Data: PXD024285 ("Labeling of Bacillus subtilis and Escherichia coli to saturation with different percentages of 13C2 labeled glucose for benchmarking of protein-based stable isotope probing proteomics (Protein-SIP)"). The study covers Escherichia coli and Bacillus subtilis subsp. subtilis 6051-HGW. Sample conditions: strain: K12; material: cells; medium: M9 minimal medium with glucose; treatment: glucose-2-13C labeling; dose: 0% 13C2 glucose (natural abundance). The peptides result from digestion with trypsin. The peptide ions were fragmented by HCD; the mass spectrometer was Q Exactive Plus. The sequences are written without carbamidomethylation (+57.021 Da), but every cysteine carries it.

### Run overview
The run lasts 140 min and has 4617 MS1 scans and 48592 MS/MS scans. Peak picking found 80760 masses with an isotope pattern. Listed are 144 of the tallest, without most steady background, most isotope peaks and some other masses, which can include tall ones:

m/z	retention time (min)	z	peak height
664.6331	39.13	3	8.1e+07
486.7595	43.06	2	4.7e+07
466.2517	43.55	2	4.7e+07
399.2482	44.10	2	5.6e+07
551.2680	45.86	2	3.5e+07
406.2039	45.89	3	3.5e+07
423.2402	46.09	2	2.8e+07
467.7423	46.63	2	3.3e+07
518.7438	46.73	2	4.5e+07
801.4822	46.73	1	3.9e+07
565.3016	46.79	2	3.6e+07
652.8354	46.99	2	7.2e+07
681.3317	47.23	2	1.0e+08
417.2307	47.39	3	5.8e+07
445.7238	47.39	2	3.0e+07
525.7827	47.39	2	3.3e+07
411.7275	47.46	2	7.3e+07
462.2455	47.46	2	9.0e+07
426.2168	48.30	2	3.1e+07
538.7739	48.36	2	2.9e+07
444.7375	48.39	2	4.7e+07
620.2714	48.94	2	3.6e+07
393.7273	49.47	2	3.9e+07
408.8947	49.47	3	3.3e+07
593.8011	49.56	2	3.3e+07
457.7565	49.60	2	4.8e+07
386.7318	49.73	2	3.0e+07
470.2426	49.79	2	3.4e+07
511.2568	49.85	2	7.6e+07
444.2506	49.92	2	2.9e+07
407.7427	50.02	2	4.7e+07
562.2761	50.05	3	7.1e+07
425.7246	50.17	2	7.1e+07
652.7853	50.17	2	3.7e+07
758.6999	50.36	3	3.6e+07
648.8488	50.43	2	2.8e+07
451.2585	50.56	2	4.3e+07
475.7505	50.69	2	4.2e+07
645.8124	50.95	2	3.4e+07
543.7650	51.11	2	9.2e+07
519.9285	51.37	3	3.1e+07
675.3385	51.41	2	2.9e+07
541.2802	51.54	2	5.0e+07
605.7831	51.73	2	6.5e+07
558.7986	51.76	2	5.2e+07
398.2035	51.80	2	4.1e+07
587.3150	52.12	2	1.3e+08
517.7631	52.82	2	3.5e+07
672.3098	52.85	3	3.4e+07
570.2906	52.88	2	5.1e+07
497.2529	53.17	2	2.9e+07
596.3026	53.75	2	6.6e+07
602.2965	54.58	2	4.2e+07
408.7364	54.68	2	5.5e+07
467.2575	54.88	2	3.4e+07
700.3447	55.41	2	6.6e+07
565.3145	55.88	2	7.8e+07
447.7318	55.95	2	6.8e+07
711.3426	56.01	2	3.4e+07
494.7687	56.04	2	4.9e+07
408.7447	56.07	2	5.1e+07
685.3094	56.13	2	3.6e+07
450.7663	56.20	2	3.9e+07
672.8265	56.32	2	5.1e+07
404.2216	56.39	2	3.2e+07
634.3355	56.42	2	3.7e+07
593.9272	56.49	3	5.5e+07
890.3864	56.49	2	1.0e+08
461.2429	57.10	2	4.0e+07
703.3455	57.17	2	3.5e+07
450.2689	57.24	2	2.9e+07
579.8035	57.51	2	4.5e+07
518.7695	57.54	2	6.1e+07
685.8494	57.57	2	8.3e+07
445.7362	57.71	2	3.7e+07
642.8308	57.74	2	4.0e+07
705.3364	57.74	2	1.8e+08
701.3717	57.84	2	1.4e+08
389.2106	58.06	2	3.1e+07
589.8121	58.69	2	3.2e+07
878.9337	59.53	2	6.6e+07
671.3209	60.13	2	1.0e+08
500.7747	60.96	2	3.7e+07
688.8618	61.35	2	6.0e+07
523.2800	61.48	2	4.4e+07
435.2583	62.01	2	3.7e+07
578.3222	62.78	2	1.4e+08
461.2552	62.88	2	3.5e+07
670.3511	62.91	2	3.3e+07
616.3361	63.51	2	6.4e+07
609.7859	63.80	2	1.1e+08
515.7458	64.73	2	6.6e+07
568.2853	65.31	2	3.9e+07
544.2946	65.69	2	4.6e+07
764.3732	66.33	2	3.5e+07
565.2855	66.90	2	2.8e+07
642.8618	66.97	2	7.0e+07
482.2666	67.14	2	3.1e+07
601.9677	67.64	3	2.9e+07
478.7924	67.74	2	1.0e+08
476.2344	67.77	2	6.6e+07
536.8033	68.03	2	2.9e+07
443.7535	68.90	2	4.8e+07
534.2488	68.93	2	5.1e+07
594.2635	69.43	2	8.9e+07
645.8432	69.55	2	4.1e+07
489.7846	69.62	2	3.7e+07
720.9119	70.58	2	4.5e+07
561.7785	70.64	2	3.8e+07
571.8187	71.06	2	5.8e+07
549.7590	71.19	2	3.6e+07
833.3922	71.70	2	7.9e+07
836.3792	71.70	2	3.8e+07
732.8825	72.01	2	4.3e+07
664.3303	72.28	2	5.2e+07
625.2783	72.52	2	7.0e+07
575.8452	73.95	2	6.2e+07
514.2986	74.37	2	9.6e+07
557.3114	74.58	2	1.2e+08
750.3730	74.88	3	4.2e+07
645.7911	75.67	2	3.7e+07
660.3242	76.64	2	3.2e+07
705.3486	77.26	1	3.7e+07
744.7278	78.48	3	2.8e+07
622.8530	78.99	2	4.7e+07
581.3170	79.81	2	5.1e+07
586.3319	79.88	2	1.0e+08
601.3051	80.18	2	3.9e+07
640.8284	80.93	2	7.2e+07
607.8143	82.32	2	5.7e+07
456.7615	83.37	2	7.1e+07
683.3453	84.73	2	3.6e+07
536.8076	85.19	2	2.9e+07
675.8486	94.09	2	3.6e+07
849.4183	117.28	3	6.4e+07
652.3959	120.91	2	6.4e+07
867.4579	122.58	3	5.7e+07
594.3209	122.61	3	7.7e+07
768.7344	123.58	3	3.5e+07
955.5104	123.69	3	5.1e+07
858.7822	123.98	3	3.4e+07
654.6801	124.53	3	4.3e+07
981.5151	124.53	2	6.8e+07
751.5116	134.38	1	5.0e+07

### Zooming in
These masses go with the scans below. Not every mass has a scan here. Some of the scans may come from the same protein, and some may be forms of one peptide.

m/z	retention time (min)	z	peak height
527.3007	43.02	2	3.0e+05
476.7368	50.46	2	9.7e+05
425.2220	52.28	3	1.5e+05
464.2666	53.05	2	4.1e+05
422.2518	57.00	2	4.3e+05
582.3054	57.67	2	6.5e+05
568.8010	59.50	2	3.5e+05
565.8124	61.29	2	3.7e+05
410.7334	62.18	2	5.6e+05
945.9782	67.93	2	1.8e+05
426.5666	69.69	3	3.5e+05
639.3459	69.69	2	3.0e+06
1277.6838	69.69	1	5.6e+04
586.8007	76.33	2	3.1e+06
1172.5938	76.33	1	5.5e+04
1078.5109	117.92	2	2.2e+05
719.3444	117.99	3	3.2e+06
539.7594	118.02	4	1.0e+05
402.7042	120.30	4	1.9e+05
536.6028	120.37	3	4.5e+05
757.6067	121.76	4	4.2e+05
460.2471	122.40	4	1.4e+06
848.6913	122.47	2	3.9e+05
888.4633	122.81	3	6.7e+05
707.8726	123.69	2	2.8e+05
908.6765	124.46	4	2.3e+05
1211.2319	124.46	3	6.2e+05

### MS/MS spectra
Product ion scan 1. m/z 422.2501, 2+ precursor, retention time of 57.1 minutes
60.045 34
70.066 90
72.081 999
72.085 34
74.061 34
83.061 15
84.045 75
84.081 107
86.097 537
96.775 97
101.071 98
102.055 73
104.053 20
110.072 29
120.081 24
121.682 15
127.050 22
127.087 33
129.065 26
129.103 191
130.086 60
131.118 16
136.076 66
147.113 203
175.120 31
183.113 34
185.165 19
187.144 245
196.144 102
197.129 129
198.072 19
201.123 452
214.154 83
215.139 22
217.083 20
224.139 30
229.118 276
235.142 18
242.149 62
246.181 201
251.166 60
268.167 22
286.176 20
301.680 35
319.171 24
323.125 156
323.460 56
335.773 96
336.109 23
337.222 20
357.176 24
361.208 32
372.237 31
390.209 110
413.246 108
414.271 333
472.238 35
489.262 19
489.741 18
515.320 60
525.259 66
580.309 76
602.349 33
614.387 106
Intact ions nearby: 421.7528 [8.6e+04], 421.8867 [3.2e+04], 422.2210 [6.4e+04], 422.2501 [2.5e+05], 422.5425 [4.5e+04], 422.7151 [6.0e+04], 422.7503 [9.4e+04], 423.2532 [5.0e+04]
Hits:
  QILQDVK (99%)
Protein: Thioesterase 1/protease 1/lysophospholipase L1 (tesA, P0ADA1)
Peaks accounted for:
ion	m/z
y1 +K	147.113
y2 +V	246.181
y3 +D	361.208
y4 +Q	489.262
y5 +L	602.349
y5(2+)	301.680
b2 +QI	242.149
y1-18	129.103
y1-17	130.086
y4-17	472.238
b2-18	224.139
b3-18	337.222
b5-18	580.309
a1	101.071
a2	214.154
parent-18(2+)	413.246
LQD internal	357.176
V immonium	72.081
Q-17 immonium	84.045
K-17 immonium	84.081
L/I immonium	86.097

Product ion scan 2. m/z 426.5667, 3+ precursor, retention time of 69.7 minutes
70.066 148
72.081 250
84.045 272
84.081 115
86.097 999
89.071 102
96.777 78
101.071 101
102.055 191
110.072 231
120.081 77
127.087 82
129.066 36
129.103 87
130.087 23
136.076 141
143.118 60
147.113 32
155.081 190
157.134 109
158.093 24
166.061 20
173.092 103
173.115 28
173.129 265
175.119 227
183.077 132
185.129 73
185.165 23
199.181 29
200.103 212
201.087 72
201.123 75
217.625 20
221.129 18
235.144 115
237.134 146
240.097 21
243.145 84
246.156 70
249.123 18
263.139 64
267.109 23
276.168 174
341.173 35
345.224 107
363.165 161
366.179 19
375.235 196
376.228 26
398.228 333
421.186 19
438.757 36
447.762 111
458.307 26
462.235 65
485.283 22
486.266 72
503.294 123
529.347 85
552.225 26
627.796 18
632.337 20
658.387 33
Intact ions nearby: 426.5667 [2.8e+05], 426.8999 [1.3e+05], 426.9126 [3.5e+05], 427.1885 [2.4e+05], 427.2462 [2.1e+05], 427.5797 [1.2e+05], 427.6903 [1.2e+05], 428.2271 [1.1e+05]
Hits:
  AQYVLAEQVTR (99%)
Protein: Tyrosine--tRNA ligase (tyrS, P0AGK0)
Peaks accounted for:
ion	m/z
y1 +R	175.119
y2 +T	276.168
y3 +V	375.235
y4 +Q	503.294
y5 +E	632.337
b2 +AQ	200.103
b3 +Y	363.165
b4 +V	462.235
y1-17	158.093
y4-18	485.283
y4-17	486.266
y4-18(2+)	243.145
b2-17	183.077
LA-28 internal	157.134
VT-28 internal	173.129
LA internal	185.129
VT internal	201.123
YV-28 internal	235.144
YV internal	263.139
V immonium	72.081
E-18 immonium	84.045
L/I immonium	86.097
Q immonium	101.071
E immonium	102.055
Y immonium	136.076
Looks chimeric with: EAALVHEALVAR, charge 3, m/z 426.91; its peaks: b2 201.087, y2 246.156, y3 345.224, y4 458.307, y5 529.347, y6 658.387

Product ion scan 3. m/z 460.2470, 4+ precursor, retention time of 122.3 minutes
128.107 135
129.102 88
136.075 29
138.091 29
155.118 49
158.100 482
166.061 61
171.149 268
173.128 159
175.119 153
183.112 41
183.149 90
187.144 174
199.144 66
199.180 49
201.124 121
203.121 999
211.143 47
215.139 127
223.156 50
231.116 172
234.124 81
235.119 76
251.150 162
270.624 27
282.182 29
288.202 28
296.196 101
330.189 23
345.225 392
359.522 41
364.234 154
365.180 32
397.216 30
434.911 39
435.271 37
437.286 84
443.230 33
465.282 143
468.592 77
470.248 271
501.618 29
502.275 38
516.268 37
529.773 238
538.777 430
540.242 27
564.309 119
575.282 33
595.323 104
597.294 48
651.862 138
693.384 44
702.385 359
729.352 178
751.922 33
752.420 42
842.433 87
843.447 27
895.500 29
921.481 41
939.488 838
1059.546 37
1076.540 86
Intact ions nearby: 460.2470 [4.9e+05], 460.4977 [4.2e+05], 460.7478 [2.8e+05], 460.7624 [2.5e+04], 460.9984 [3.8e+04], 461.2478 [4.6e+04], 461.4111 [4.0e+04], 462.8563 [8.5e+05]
Hits: no confident match

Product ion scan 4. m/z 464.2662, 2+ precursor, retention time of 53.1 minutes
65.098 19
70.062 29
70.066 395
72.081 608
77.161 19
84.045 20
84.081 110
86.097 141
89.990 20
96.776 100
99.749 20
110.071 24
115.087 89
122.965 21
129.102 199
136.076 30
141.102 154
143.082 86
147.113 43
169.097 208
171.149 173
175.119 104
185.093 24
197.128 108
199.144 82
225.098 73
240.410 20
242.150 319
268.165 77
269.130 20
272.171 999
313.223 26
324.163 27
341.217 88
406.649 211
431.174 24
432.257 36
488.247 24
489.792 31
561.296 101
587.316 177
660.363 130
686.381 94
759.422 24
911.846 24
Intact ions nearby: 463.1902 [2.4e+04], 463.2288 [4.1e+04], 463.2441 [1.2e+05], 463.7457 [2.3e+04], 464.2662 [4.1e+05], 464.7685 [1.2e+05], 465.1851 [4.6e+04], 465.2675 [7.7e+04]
Hits:
  AAVVVTDPR (99%)
Protein: Peptidoglycan D,D-transpeptidase MrdA (mrdA, P0AD67)
Peaks accounted for:
ion	m/z
y1 +R	175.119
y2 +P	272.171
y4 +TD	488.247
y5 +V	587.316
y6 +V	686.381
b2 +AA	143.082
b3 +V	242.150
b4 +V	341.217
a2	115.087
a4	313.223
VV-28 internal	171.149
VV internal	199.144
P immonium	70.066
V immonium	72.081

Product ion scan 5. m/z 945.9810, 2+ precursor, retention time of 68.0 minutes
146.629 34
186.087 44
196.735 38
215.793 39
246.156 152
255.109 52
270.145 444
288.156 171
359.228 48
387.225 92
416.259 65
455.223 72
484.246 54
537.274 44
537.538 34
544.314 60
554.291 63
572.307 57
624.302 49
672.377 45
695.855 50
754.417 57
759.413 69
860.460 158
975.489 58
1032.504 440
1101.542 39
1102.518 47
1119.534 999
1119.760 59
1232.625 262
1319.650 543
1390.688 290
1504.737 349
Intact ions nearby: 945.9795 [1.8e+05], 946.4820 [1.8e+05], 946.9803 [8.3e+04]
Hits:
  TSVVNASISGDTSQQGLAR (99%)
Protein: Thioesterase 1/protease 1/lysophospholipase L1 (tesA, P0ADA1)
Peaks accounted for:
ion	m/z
y2 +AR	246.156
y4 +GL	416.259
y5 +Q	544.314
y6 +Q	672.377
y7 +S	759.413
y8 +T	860.460
y9 +D	975.489
y10 +G	1032.504
y11 +S	1119.534
y12 +I	1232.625
y13 +S	1319.650
y14 +A	1390.688
y14(2+)	695.855
y15 +N	1504.737
b3 +TSV	288.156
b4 +V	387.225
b6 +NA	572.307
y11-18	1101.542
y11-17	1102.518
b3-18	270.145
b5-17	484.246
b6-18	554.291
b8-18	754.417
a4	359.228
NA internal	186.087

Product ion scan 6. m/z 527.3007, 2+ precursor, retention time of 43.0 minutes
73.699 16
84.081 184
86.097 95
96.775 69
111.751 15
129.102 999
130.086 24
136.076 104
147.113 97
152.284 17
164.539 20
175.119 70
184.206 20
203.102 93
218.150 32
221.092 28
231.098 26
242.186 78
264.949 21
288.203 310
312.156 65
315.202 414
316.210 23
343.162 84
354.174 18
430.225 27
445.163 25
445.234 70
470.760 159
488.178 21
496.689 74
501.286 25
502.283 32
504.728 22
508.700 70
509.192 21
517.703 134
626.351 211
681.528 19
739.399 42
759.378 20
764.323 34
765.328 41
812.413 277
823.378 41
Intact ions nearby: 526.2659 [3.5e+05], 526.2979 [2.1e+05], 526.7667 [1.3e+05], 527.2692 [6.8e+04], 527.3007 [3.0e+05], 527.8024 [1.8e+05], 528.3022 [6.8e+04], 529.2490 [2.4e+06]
Hits:
  IKGEPVDPAK (99%)
Protein: Protein UshA (ushA, P07024)
Peaks accounted for:
ion	m/z
y1 +K	147.113
y2 +A	218.150
y3 +P	315.202
y4 +D	430.225
y6 +PV	626.351
y8 +GE	812.413
y9(2+) +K	470.760
b2 +IK	242.186
b7	739.399
y1-18	129.102
y1-17	130.086
PVD internal	312.156
K-17 immonium	84.081
L/I immonium	86.097

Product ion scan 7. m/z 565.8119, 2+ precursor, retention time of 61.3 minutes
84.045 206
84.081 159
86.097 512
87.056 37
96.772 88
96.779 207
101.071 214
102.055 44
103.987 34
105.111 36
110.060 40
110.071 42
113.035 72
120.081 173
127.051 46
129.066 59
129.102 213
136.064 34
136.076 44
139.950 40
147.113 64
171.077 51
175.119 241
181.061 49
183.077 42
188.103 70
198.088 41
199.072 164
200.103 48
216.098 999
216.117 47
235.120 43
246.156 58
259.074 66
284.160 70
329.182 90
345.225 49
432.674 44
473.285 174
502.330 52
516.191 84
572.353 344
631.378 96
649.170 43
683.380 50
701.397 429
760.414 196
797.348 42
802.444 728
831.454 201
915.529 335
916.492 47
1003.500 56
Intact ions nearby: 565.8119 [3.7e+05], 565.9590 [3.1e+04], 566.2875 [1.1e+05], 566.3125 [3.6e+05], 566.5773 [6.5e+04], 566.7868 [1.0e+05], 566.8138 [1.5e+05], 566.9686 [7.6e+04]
Hits:
  TNLTEVQVAR (99%)
Protein: Peptidoglycan D,D-transpeptidase MrdA (mrdA, P0AD67)
Peaks accounted for:
ion	m/z
y1 +R	175.119
y2 +A	246.156
y3 +V	345.225
y4 +Q	473.285
y5 +V	572.353
y6 +E	701.397
y7 +T	802.444
y8 +L	915.529
b2 +TN	216.098
b3 +L	329.182
y6-18	683.380
b2-18	198.088
b2-17	199.072
a2	188.103
E-18 immonium	84.045
L/I immonium	86.097
N immonium	87.056
Q immonium	101.071
E immonium	102.055

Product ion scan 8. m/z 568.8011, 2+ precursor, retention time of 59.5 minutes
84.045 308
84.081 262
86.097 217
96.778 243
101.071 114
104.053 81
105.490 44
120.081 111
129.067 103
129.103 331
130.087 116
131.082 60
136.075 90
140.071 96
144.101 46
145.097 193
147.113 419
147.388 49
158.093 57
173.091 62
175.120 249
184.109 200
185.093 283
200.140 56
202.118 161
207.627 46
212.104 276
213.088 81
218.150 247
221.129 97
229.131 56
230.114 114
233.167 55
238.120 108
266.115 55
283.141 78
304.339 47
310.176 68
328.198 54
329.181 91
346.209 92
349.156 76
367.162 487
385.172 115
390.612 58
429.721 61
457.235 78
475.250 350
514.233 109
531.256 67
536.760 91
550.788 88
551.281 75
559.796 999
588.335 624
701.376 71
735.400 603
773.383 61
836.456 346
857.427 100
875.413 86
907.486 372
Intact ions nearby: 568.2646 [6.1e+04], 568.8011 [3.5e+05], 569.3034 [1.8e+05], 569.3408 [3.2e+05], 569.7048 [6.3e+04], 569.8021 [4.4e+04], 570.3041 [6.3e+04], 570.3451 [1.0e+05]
Hits:
  QTATFIEQAK (99%)
Protein: Stress response kinase A (srkA, Q8X8H9)
Peaks accounted for:
ion	m/z
y1 +K	147.113
y2 +A	218.150
y3 +Q	346.209
y4 +E	475.250
y5 +I	588.335
y6 +F	735.400
y7 +T	836.456
y8 +A	907.486
b2 +QT	230.114
y1-18	129.103
y1-17	130.087
y2-18	200.140
y3-18	328.198
y3-17	329.181
y4-18	457.235
b2-18	212.104
b2-17	213.088
b3-18	283.141
b4-17	385.172
b5-18	531.256
b7-18	773.383
a1	101.071
a2	202.118
parent-18(2+)	559.796
TA-28 internal	145.097
TA internal	173.091
E-18 immonium	84.045
K-17 immonium	84.081
L/I immonium	86.097
F immonium	120.081

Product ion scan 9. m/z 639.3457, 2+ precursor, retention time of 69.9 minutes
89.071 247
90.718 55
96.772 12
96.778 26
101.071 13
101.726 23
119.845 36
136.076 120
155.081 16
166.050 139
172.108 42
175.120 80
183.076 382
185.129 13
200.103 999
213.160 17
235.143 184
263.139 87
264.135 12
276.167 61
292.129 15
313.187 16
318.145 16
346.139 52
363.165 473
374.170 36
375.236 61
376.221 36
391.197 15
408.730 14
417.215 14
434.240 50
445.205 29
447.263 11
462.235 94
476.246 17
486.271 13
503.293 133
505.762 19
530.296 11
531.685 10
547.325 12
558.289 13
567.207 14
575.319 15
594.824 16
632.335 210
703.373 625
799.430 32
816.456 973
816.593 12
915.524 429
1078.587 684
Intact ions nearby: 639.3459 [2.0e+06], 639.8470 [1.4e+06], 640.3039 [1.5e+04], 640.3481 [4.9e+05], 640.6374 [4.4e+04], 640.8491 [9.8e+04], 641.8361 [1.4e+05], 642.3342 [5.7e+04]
Same neutral mass as scan 2, at another charge and at about the same time. Recurring here: that scan's b2, b3, b4, y1, y2, y3, y4 and y5.
Hits:
  AQYVLAEQVTR (99%)
Protein: Tyrosine--tRNA ligase (tyrS, P0AGK0)
Peaks accounted for:
ion	m/z
y1 +R	175.120
y2 +T	276.167
y3 +V	375.236
y4 +Q	503.293
y5 +E	632.335
y6 +A	703.373
y7 +L	816.456
y7(2+)	408.730
y8 +V	915.524
y9 +Y	1078.587
b2 +AQ	200.103
b3 +Y	363.165
b4 +V	462.235
b5 +L	575.319
y4-17	486.271
y7-17	799.430
y10-18(2+)	594.824
b2-17	183.076
b3-17	346.139
b4-17	445.205
b5-17	558.289
a2	172.108
a4	434.240
a5	547.325
LA internal	185.129
VL internal	213.160
YV-28 internal	235.143
YV internal	263.139
QY-28 internal	264.135
QY internal	292.129
YVL internal	376.221
QYV internal	391.197
YVLA internal	447.263
Q immonium	101.071
Y immonium	136.076

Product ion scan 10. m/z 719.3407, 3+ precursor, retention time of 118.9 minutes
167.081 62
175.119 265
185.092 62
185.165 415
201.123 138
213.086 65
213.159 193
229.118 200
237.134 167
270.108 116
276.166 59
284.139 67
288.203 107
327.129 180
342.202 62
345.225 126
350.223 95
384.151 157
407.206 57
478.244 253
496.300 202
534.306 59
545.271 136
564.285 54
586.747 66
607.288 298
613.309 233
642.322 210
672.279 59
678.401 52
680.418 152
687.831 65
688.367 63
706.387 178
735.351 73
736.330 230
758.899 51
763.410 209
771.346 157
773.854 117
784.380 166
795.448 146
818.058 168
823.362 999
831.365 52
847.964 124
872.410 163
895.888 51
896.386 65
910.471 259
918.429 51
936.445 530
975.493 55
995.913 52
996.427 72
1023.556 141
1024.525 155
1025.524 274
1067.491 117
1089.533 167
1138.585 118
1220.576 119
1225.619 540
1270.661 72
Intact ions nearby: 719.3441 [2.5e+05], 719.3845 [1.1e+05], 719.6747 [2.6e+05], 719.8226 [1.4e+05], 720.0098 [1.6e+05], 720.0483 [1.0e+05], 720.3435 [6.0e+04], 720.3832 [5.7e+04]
Hits:
  VHLADGLGPDNMLSEEAMTR (99%)
Protein: Exopolyphosphatase (ppx, P0AFL8)
Peaks accounted for:
ion	m/z
y1 +R	175.119
y2 +T	276.166
y3 +M	407.206
y4 +A	478.244
y5 +E	607.288
y6 +E	736.330
y7 +S	823.362
y8 +L	936.445
y9 +M	1067.491
b2 +VH	237.134
b3 +L	350.223
b7	706.387
b8 +G	763.410
b10 +PD	975.493
b11 +N	1089.533
b11(2+)	545.271
b12 +M	1220.576
y8-18	918.429
y14-17(2+)	773.854
PD-28 internal	185.092
LS internal	201.123
PD internal	213.086
GPD internal	270.108
PDN internal	327.129
GPDN internal	384.151

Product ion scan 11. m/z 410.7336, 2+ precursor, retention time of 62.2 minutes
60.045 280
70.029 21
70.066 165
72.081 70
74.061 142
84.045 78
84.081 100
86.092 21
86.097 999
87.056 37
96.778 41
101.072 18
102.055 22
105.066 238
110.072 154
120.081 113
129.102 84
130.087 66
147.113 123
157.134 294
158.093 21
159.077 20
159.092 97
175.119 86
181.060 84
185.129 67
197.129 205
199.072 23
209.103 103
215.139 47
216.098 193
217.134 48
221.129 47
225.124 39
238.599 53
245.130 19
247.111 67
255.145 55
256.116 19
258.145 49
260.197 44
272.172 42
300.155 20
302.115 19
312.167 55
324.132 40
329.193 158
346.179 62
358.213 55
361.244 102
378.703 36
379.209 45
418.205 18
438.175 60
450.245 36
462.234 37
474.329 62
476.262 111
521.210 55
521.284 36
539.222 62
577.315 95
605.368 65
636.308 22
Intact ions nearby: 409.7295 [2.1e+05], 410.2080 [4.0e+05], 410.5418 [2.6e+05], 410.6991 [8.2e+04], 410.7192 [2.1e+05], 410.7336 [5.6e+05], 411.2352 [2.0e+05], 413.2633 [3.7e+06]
Hits:
  SQMITLK (99%)
Protein: Magnesium and cobalt efflux protein CorC (corC, P0AE80)
Peaks accounted for:
ion	m/z
y1 +K	147.113
y2 +L	260.197
y3 +T	361.244
y4 +I	474.329
y5 +M	605.368
b2 +SQ	216.098
y1-18	129.102
y1-17	130.087
y6-18(2+)	358.213
b2-17	199.072
a1	60.045
MIT internal	346.179
T immonium	74.061
Q-17 immonium	84.045
K-17 immonium	84.081
L/I immonium	86.097
Q immonium	101.072
Looks chimeric with: HADNTLTFGPR, charge 3, m/z 410.21; its peaks: y1 175.119, b2 209.103, y2 272.172, b3 324.132, y3 329.193, b4 438.175, y4 476.262, b5 539.222

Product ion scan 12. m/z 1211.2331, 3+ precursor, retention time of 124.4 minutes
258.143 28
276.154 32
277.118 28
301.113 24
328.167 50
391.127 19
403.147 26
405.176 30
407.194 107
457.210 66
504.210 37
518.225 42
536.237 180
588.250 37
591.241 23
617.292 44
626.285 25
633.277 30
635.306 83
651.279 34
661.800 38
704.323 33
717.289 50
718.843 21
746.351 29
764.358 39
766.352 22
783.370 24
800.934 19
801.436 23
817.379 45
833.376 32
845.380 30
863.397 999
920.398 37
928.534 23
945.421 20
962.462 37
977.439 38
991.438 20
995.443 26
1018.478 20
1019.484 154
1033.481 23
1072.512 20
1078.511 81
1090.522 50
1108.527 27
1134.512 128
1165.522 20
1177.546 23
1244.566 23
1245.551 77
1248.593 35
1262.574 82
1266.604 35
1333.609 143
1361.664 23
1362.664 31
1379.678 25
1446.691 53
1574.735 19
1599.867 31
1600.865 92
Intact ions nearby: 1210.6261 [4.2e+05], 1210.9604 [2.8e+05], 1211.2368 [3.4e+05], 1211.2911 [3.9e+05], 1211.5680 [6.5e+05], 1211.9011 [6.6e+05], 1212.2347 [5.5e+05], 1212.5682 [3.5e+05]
Hits:
  ITECLFSGSLSALSEADFEQLAQDGVPMVEMEK (99%)
Protein: Tyrosine--tRNA ligase (tyrS, P0AGK0)
Peaks accounted for:
ion	m/z
y2 +EK	276.154
y3 +M	407.194
y4 +E	536.237
y5 +V	635.306
y6 +M	766.352
y7 +P	863.397
y8 +V	962.462
y9 +G	1019.484
y10 +D	1134.512
y11 +Q	1262.574
y12 +A	1333.609
y13 +L	1446.691
y14 +Q	1574.735
b4	504.210
b5 +L	617.292
b6 +F	764.358
b9 +SGS	995.443
b10 +L	1108.527
b12 +SA	1266.604
b13 +L	1379.678
y2-18	258.143
y4-18	518.225
y7-18	845.380
y11-18	1244.566
y11-17	1245.551
b6-18	746.351
b7-18	833.376
b9-18	977.439
b10-18	1090.522
b11-18	1177.546
b12-18	1248.593
b13-18	1361.664
FE internal	277.118
QDG internal	301.113
VPM internal	328.167
TEC internal	391.127
SEAD internal	403.147
FEQ internal	405.176
PMVE internal	457.210
PMVEM internal	588.250
PMVEME internal	717.289
b13-18 isotope	1362.664

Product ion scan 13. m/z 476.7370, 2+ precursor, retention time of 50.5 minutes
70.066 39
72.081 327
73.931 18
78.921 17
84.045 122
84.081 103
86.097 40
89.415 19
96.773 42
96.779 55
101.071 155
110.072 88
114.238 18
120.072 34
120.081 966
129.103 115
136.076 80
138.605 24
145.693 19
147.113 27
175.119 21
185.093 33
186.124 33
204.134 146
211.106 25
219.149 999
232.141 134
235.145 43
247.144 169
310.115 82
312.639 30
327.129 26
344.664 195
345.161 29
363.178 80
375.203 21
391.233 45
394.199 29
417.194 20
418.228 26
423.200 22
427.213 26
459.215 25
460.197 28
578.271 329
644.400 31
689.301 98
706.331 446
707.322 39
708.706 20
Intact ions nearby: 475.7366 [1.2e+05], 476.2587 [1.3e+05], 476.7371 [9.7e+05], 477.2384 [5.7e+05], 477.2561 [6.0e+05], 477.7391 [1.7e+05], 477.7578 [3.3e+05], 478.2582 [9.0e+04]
Hits:
  FVQTNMGR (99%)
Protein: Protein UshA (ushA, P07024)
Peaks accounted for:
ion	m/z
y1 +R	175.119
y2 +G	232.141
y3 +M	363.178
y5 +TN	578.271
y6 +Q	706.331
b2 +FV	247.144
b3 +Q	375.203
y4-18	459.215
y4-17	460.197
y6-17	689.301
y6-18(2+)	344.664
y7-18(2+)	394.199
a2	219.149
V immonium	72.081
Q-17 immonium	84.045
Q immonium	101.071
F immonium	120.081

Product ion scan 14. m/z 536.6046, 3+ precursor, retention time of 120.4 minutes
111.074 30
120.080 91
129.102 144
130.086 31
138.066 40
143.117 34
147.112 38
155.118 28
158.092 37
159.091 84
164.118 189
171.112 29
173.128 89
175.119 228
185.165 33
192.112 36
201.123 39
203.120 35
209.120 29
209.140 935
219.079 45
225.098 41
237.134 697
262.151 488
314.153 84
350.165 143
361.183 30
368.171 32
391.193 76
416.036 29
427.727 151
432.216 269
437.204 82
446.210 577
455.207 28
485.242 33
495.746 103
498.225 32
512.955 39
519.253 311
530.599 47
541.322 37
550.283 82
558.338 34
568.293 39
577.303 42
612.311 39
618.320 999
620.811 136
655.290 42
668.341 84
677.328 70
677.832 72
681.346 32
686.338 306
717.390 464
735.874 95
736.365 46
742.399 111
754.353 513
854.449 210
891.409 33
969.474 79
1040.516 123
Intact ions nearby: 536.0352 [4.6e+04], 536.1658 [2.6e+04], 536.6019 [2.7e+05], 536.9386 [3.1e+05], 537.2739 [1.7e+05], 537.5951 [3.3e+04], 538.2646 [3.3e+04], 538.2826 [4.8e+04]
Hits:
  HVMSIADHVVQESR (99%)
Protein: Ribosomal silencing factor RsfS (rsfS, P0AAT6)
Peaks accounted for:
ion	m/z
y1 +R	175.119
y2 +S	262.151
y3 +E	391.193
y4 +Q	519.253
y5 +V	618.320
y6 +V	717.390
y7 +H	854.449
y7(2+)	427.727
y8 +D	969.474
y8(2+)	485.242
y9 +A	1040.516
y10(2+) +I	577.303
y11(2+) +S	620.811
y12(2+) +M	686.338
y13(2+) +V	735.874
b2 +HV	237.134
b3 +M	368.171
b4 +S	455.207
b5 +I	568.293
b7 +AD	754.353
b8 +H	891.409
b8(2+)	446.210
b9(2+) +V	495.746
y1-17	158.092
y11-17(2+)	612.311
y12-18(2+)	677.328
y12-17(2+)	677.832
b3-18	350.165
b5-18	550.283
a2	209.140
parent-18(3+)	530.599
SI-28 internal	173.128
SI internal	201.123
MS internal	219.079

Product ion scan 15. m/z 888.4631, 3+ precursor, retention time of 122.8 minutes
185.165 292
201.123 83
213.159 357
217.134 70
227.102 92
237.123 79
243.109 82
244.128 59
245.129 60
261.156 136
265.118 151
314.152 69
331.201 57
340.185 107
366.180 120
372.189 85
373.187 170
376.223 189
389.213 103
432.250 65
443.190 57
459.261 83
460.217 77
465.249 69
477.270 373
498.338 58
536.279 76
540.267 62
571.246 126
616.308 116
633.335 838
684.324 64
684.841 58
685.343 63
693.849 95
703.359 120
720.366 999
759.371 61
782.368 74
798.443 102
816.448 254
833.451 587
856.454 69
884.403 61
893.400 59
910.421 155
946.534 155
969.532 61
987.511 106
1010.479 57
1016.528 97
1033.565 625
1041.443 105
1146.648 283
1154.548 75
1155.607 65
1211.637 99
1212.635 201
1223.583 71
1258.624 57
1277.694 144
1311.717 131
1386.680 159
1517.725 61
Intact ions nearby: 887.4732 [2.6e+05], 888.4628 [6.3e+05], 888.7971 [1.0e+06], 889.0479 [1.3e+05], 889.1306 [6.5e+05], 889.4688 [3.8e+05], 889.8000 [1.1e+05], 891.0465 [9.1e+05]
Hits:
  VLYTPEIAENQQMISLLSPFQNK (99%)
Protein: Protein UshA (ushA, P07024)
Peaks accounted for:
ion	m/z
y2 +NK	261.156
y3 +Q	389.213
y4 +F	536.279
y5 +P	633.335
y6 +S	720.366
y7 +L	833.451
y8 +L	946.534
y9 +S	1033.565
y10 +I	1146.648
y11 +M	1277.694
b2 +VL	213.159
b3 +Y	376.223
b4 +T	477.270
b6 +PE	703.359
b7 +I	816.448
b9 +AE	1016.528
b11 +NQ	1258.624
b12 +Q	1386.680
b13 +M	1517.725
y2-17	244.128
y3-17	372.189
y5-17	616.308
b4-18	459.261
b7-18	798.443
a2	185.165
IS internal	201.123
MI-28 internal	217.134
PE internal	227.102
YT-28 internal	237.123
NQ internal	243.109
MI internal	245.129
YT internal	265.118
PEI internal	340.185
QMI internal	373.187
AENQ internal	443.190
SPFQ internal	460.217
PEIAE internal	540.267

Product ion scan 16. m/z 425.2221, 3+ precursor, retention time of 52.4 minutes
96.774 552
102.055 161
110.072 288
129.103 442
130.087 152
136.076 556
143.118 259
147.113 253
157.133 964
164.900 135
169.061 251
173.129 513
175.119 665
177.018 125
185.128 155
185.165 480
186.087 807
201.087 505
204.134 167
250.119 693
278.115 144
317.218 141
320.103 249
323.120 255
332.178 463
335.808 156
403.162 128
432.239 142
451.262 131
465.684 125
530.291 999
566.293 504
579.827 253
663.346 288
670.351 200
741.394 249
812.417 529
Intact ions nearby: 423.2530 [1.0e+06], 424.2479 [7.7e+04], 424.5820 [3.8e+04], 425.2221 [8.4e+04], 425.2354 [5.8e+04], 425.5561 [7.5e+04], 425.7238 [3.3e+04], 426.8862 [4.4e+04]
Hits:
  LANYAATHDIGK (99%)
Protein: Peptidoglycan D,D-transpeptidase MrdA (mrdA, P0AD67)
Peaks accounted for:
ion	m/z
y1 +K	147.113
y2 +G	204.134
y3 +I	317.218
y6 +THD	670.351
y7 +A	741.394
y8 +A	812.417
b2 +LA	185.128
y1-18	129.103
y1-17	130.087
a2	157.133
H immonium	110.072
Y immonium	136.076

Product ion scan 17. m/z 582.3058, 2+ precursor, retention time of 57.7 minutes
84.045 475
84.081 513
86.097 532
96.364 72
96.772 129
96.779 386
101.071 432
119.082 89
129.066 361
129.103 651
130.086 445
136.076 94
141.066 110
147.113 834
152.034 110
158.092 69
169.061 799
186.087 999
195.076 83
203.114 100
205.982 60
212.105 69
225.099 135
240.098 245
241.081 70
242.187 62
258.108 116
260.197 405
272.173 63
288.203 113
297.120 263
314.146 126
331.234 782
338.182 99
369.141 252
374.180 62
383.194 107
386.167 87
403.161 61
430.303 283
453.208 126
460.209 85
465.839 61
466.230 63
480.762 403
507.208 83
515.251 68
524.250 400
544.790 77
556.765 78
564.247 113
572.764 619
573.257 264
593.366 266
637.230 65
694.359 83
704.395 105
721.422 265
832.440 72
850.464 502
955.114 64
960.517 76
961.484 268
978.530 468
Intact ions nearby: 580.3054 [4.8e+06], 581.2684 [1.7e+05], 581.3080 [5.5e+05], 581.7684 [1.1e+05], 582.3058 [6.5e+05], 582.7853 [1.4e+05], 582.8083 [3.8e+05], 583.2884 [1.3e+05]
Hits:
  GQQEQYVALK (99%)
Protein: ATP-binding protein Uup (uup, P43672)
Peaks accounted for:
ion	m/z
y1 +K	147.113
y2 +L	260.197
y3 +A	331.234
y4 +V	430.303
y5 +Y	593.366
y6 +Q	721.422
y7 +E	850.464
y8 +Q	978.530
b2 +GQ	186.087
b3 +Q	314.146
y1-18	129.103
y1-17	130.086
y2-18	242.187
y6-17	704.395
y8-18	960.517
y8-18(2+)	480.762
y9-18(2+)	544.790
b2-17	169.061
b3-17	297.120
a2	158.092
QE-18 internal	240.098
QE internal	258.108
QQE internal	386.167
E-18 immonium	84.045
K-17 immonium	84.081
L/I immonium	86.097
Q immonium	101.071
Y immonium	136.076

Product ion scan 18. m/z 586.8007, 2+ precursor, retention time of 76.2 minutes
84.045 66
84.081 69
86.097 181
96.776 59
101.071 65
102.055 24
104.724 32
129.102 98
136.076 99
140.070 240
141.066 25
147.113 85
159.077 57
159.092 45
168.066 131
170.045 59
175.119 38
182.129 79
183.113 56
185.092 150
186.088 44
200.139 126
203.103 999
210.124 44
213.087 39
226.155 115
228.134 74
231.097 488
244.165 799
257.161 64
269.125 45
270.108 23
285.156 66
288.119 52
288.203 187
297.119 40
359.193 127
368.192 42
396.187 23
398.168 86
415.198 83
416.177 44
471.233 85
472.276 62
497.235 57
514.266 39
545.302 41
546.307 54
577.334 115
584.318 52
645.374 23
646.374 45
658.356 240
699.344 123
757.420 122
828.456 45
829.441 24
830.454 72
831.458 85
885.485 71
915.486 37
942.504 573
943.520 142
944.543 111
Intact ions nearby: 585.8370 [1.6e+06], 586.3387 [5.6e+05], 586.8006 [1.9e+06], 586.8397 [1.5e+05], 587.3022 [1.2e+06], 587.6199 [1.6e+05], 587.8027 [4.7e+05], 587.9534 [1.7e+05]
Hits:
  TEGGAVWLDPK (99%)
Protein: Tyrosine--tRNA ligase (tyrS, P0AGK0)
Peaks accounted for:
ion	m/z
y1 +K	147.113
y2 +P	244.165
y3 +D	359.193
y4 +L	472.276
y5 +W	658.356
y6 +V	757.420
y7 +A	828.456
y8 +G	885.485
y9 +G	942.504
b2 +TE	231.097
b3 +G	288.119
b5 +GA	416.177
y1-18	129.102
y2-18	226.155
b2-18	213.087
b3-18	270.108
b5-18	398.168
b6-18	497.235
a2	203.103
GGA internal	186.088
GAV internal	228.134
GGAV internal	285.156
WLD internal	415.198
VWLD internal	514.266
E-18 immonium	84.045
K-17 immonium	84.081
L/I immonium	86.097
E immonium	102.055
W immonium	159.092

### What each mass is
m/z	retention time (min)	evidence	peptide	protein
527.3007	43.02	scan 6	IKGEPVDPAK	ushA
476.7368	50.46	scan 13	FVQTNMGR	ushA
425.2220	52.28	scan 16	LANYAATHDIGK	mrdA
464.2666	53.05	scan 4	AAVVVTDPR	mrdA
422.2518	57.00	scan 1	QILQDVK	tesA
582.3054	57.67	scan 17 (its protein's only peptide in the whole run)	GQQEQYVALK	uup (rests on one peptide)
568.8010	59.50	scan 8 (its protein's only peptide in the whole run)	QTATFIEQAK	srkA (rests on one peptide)
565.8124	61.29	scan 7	TNLTEVQVAR	mrdA
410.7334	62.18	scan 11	SQMITLK	corC
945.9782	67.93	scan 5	TSVVNASISGDTSQQGLAR	tesA
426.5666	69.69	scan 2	AQYVLAEQVTR	tyrS
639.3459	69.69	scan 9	AQYVLAEQVTR	tyrS
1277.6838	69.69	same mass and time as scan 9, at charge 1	AQYVLAEQVTR	tyrS
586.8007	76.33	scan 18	TEGGAVWLDPK	tyrS
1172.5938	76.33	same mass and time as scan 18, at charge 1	TEGGAVWLDPK	tyrS
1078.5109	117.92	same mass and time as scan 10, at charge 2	VHLADGLGPDNMLSEEAMTR	ppx
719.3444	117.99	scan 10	VHLADGLGPDNMLSEEAMTR	ppx
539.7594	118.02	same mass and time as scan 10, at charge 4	VHLADGLGPDNMLSEEAMTR	ppx
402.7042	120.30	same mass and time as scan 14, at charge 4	HVMSIADHVVQESR	rsfS
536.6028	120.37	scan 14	HVMSIADHVVQESR	rsfS
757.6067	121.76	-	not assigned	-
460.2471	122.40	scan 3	not assigned	-
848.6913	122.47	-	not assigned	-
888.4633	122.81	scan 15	VLYTPEIAENQQMISLLSPFQNK	ushA
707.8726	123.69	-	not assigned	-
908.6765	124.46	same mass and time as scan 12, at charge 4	ITECLFSGSLSALSEADFEQLAQDGVPMVEMEK	tyrS
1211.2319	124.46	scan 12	ITECLFSGSLSALSEADFEQLAQDGVPMVEMEK	tyrS

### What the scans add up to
- Scans 1 and 5: 2 peptides of Thioesterase 1/protease 1/lysophospholipase L1 (tesA, P0ADA1). These scans cover residues 61-79 and 116-122 of its 208 residues.
- Scans 2, 9, 12 and 18: 3 peptides of Tyrosine--tRNA ligase (tyrS, P0AGK0). These scans cover residues 239-249, 299-309 and 323-355 of its 424 residues.
- Scans 4, 7 and 16: 3 peptides of Peptidoglycan D,D-transpeptidase MrdA (mrdA, P0AD67). These scans cover residues 136-145, 196-207 and 271-279 of its 633 residues.
- Scans 6, 13 and 15: 3 peptides of Protein UshA (ushA, P07024). These scans cover residues 333-355, 380-387 and 480-489 of its 550 residues.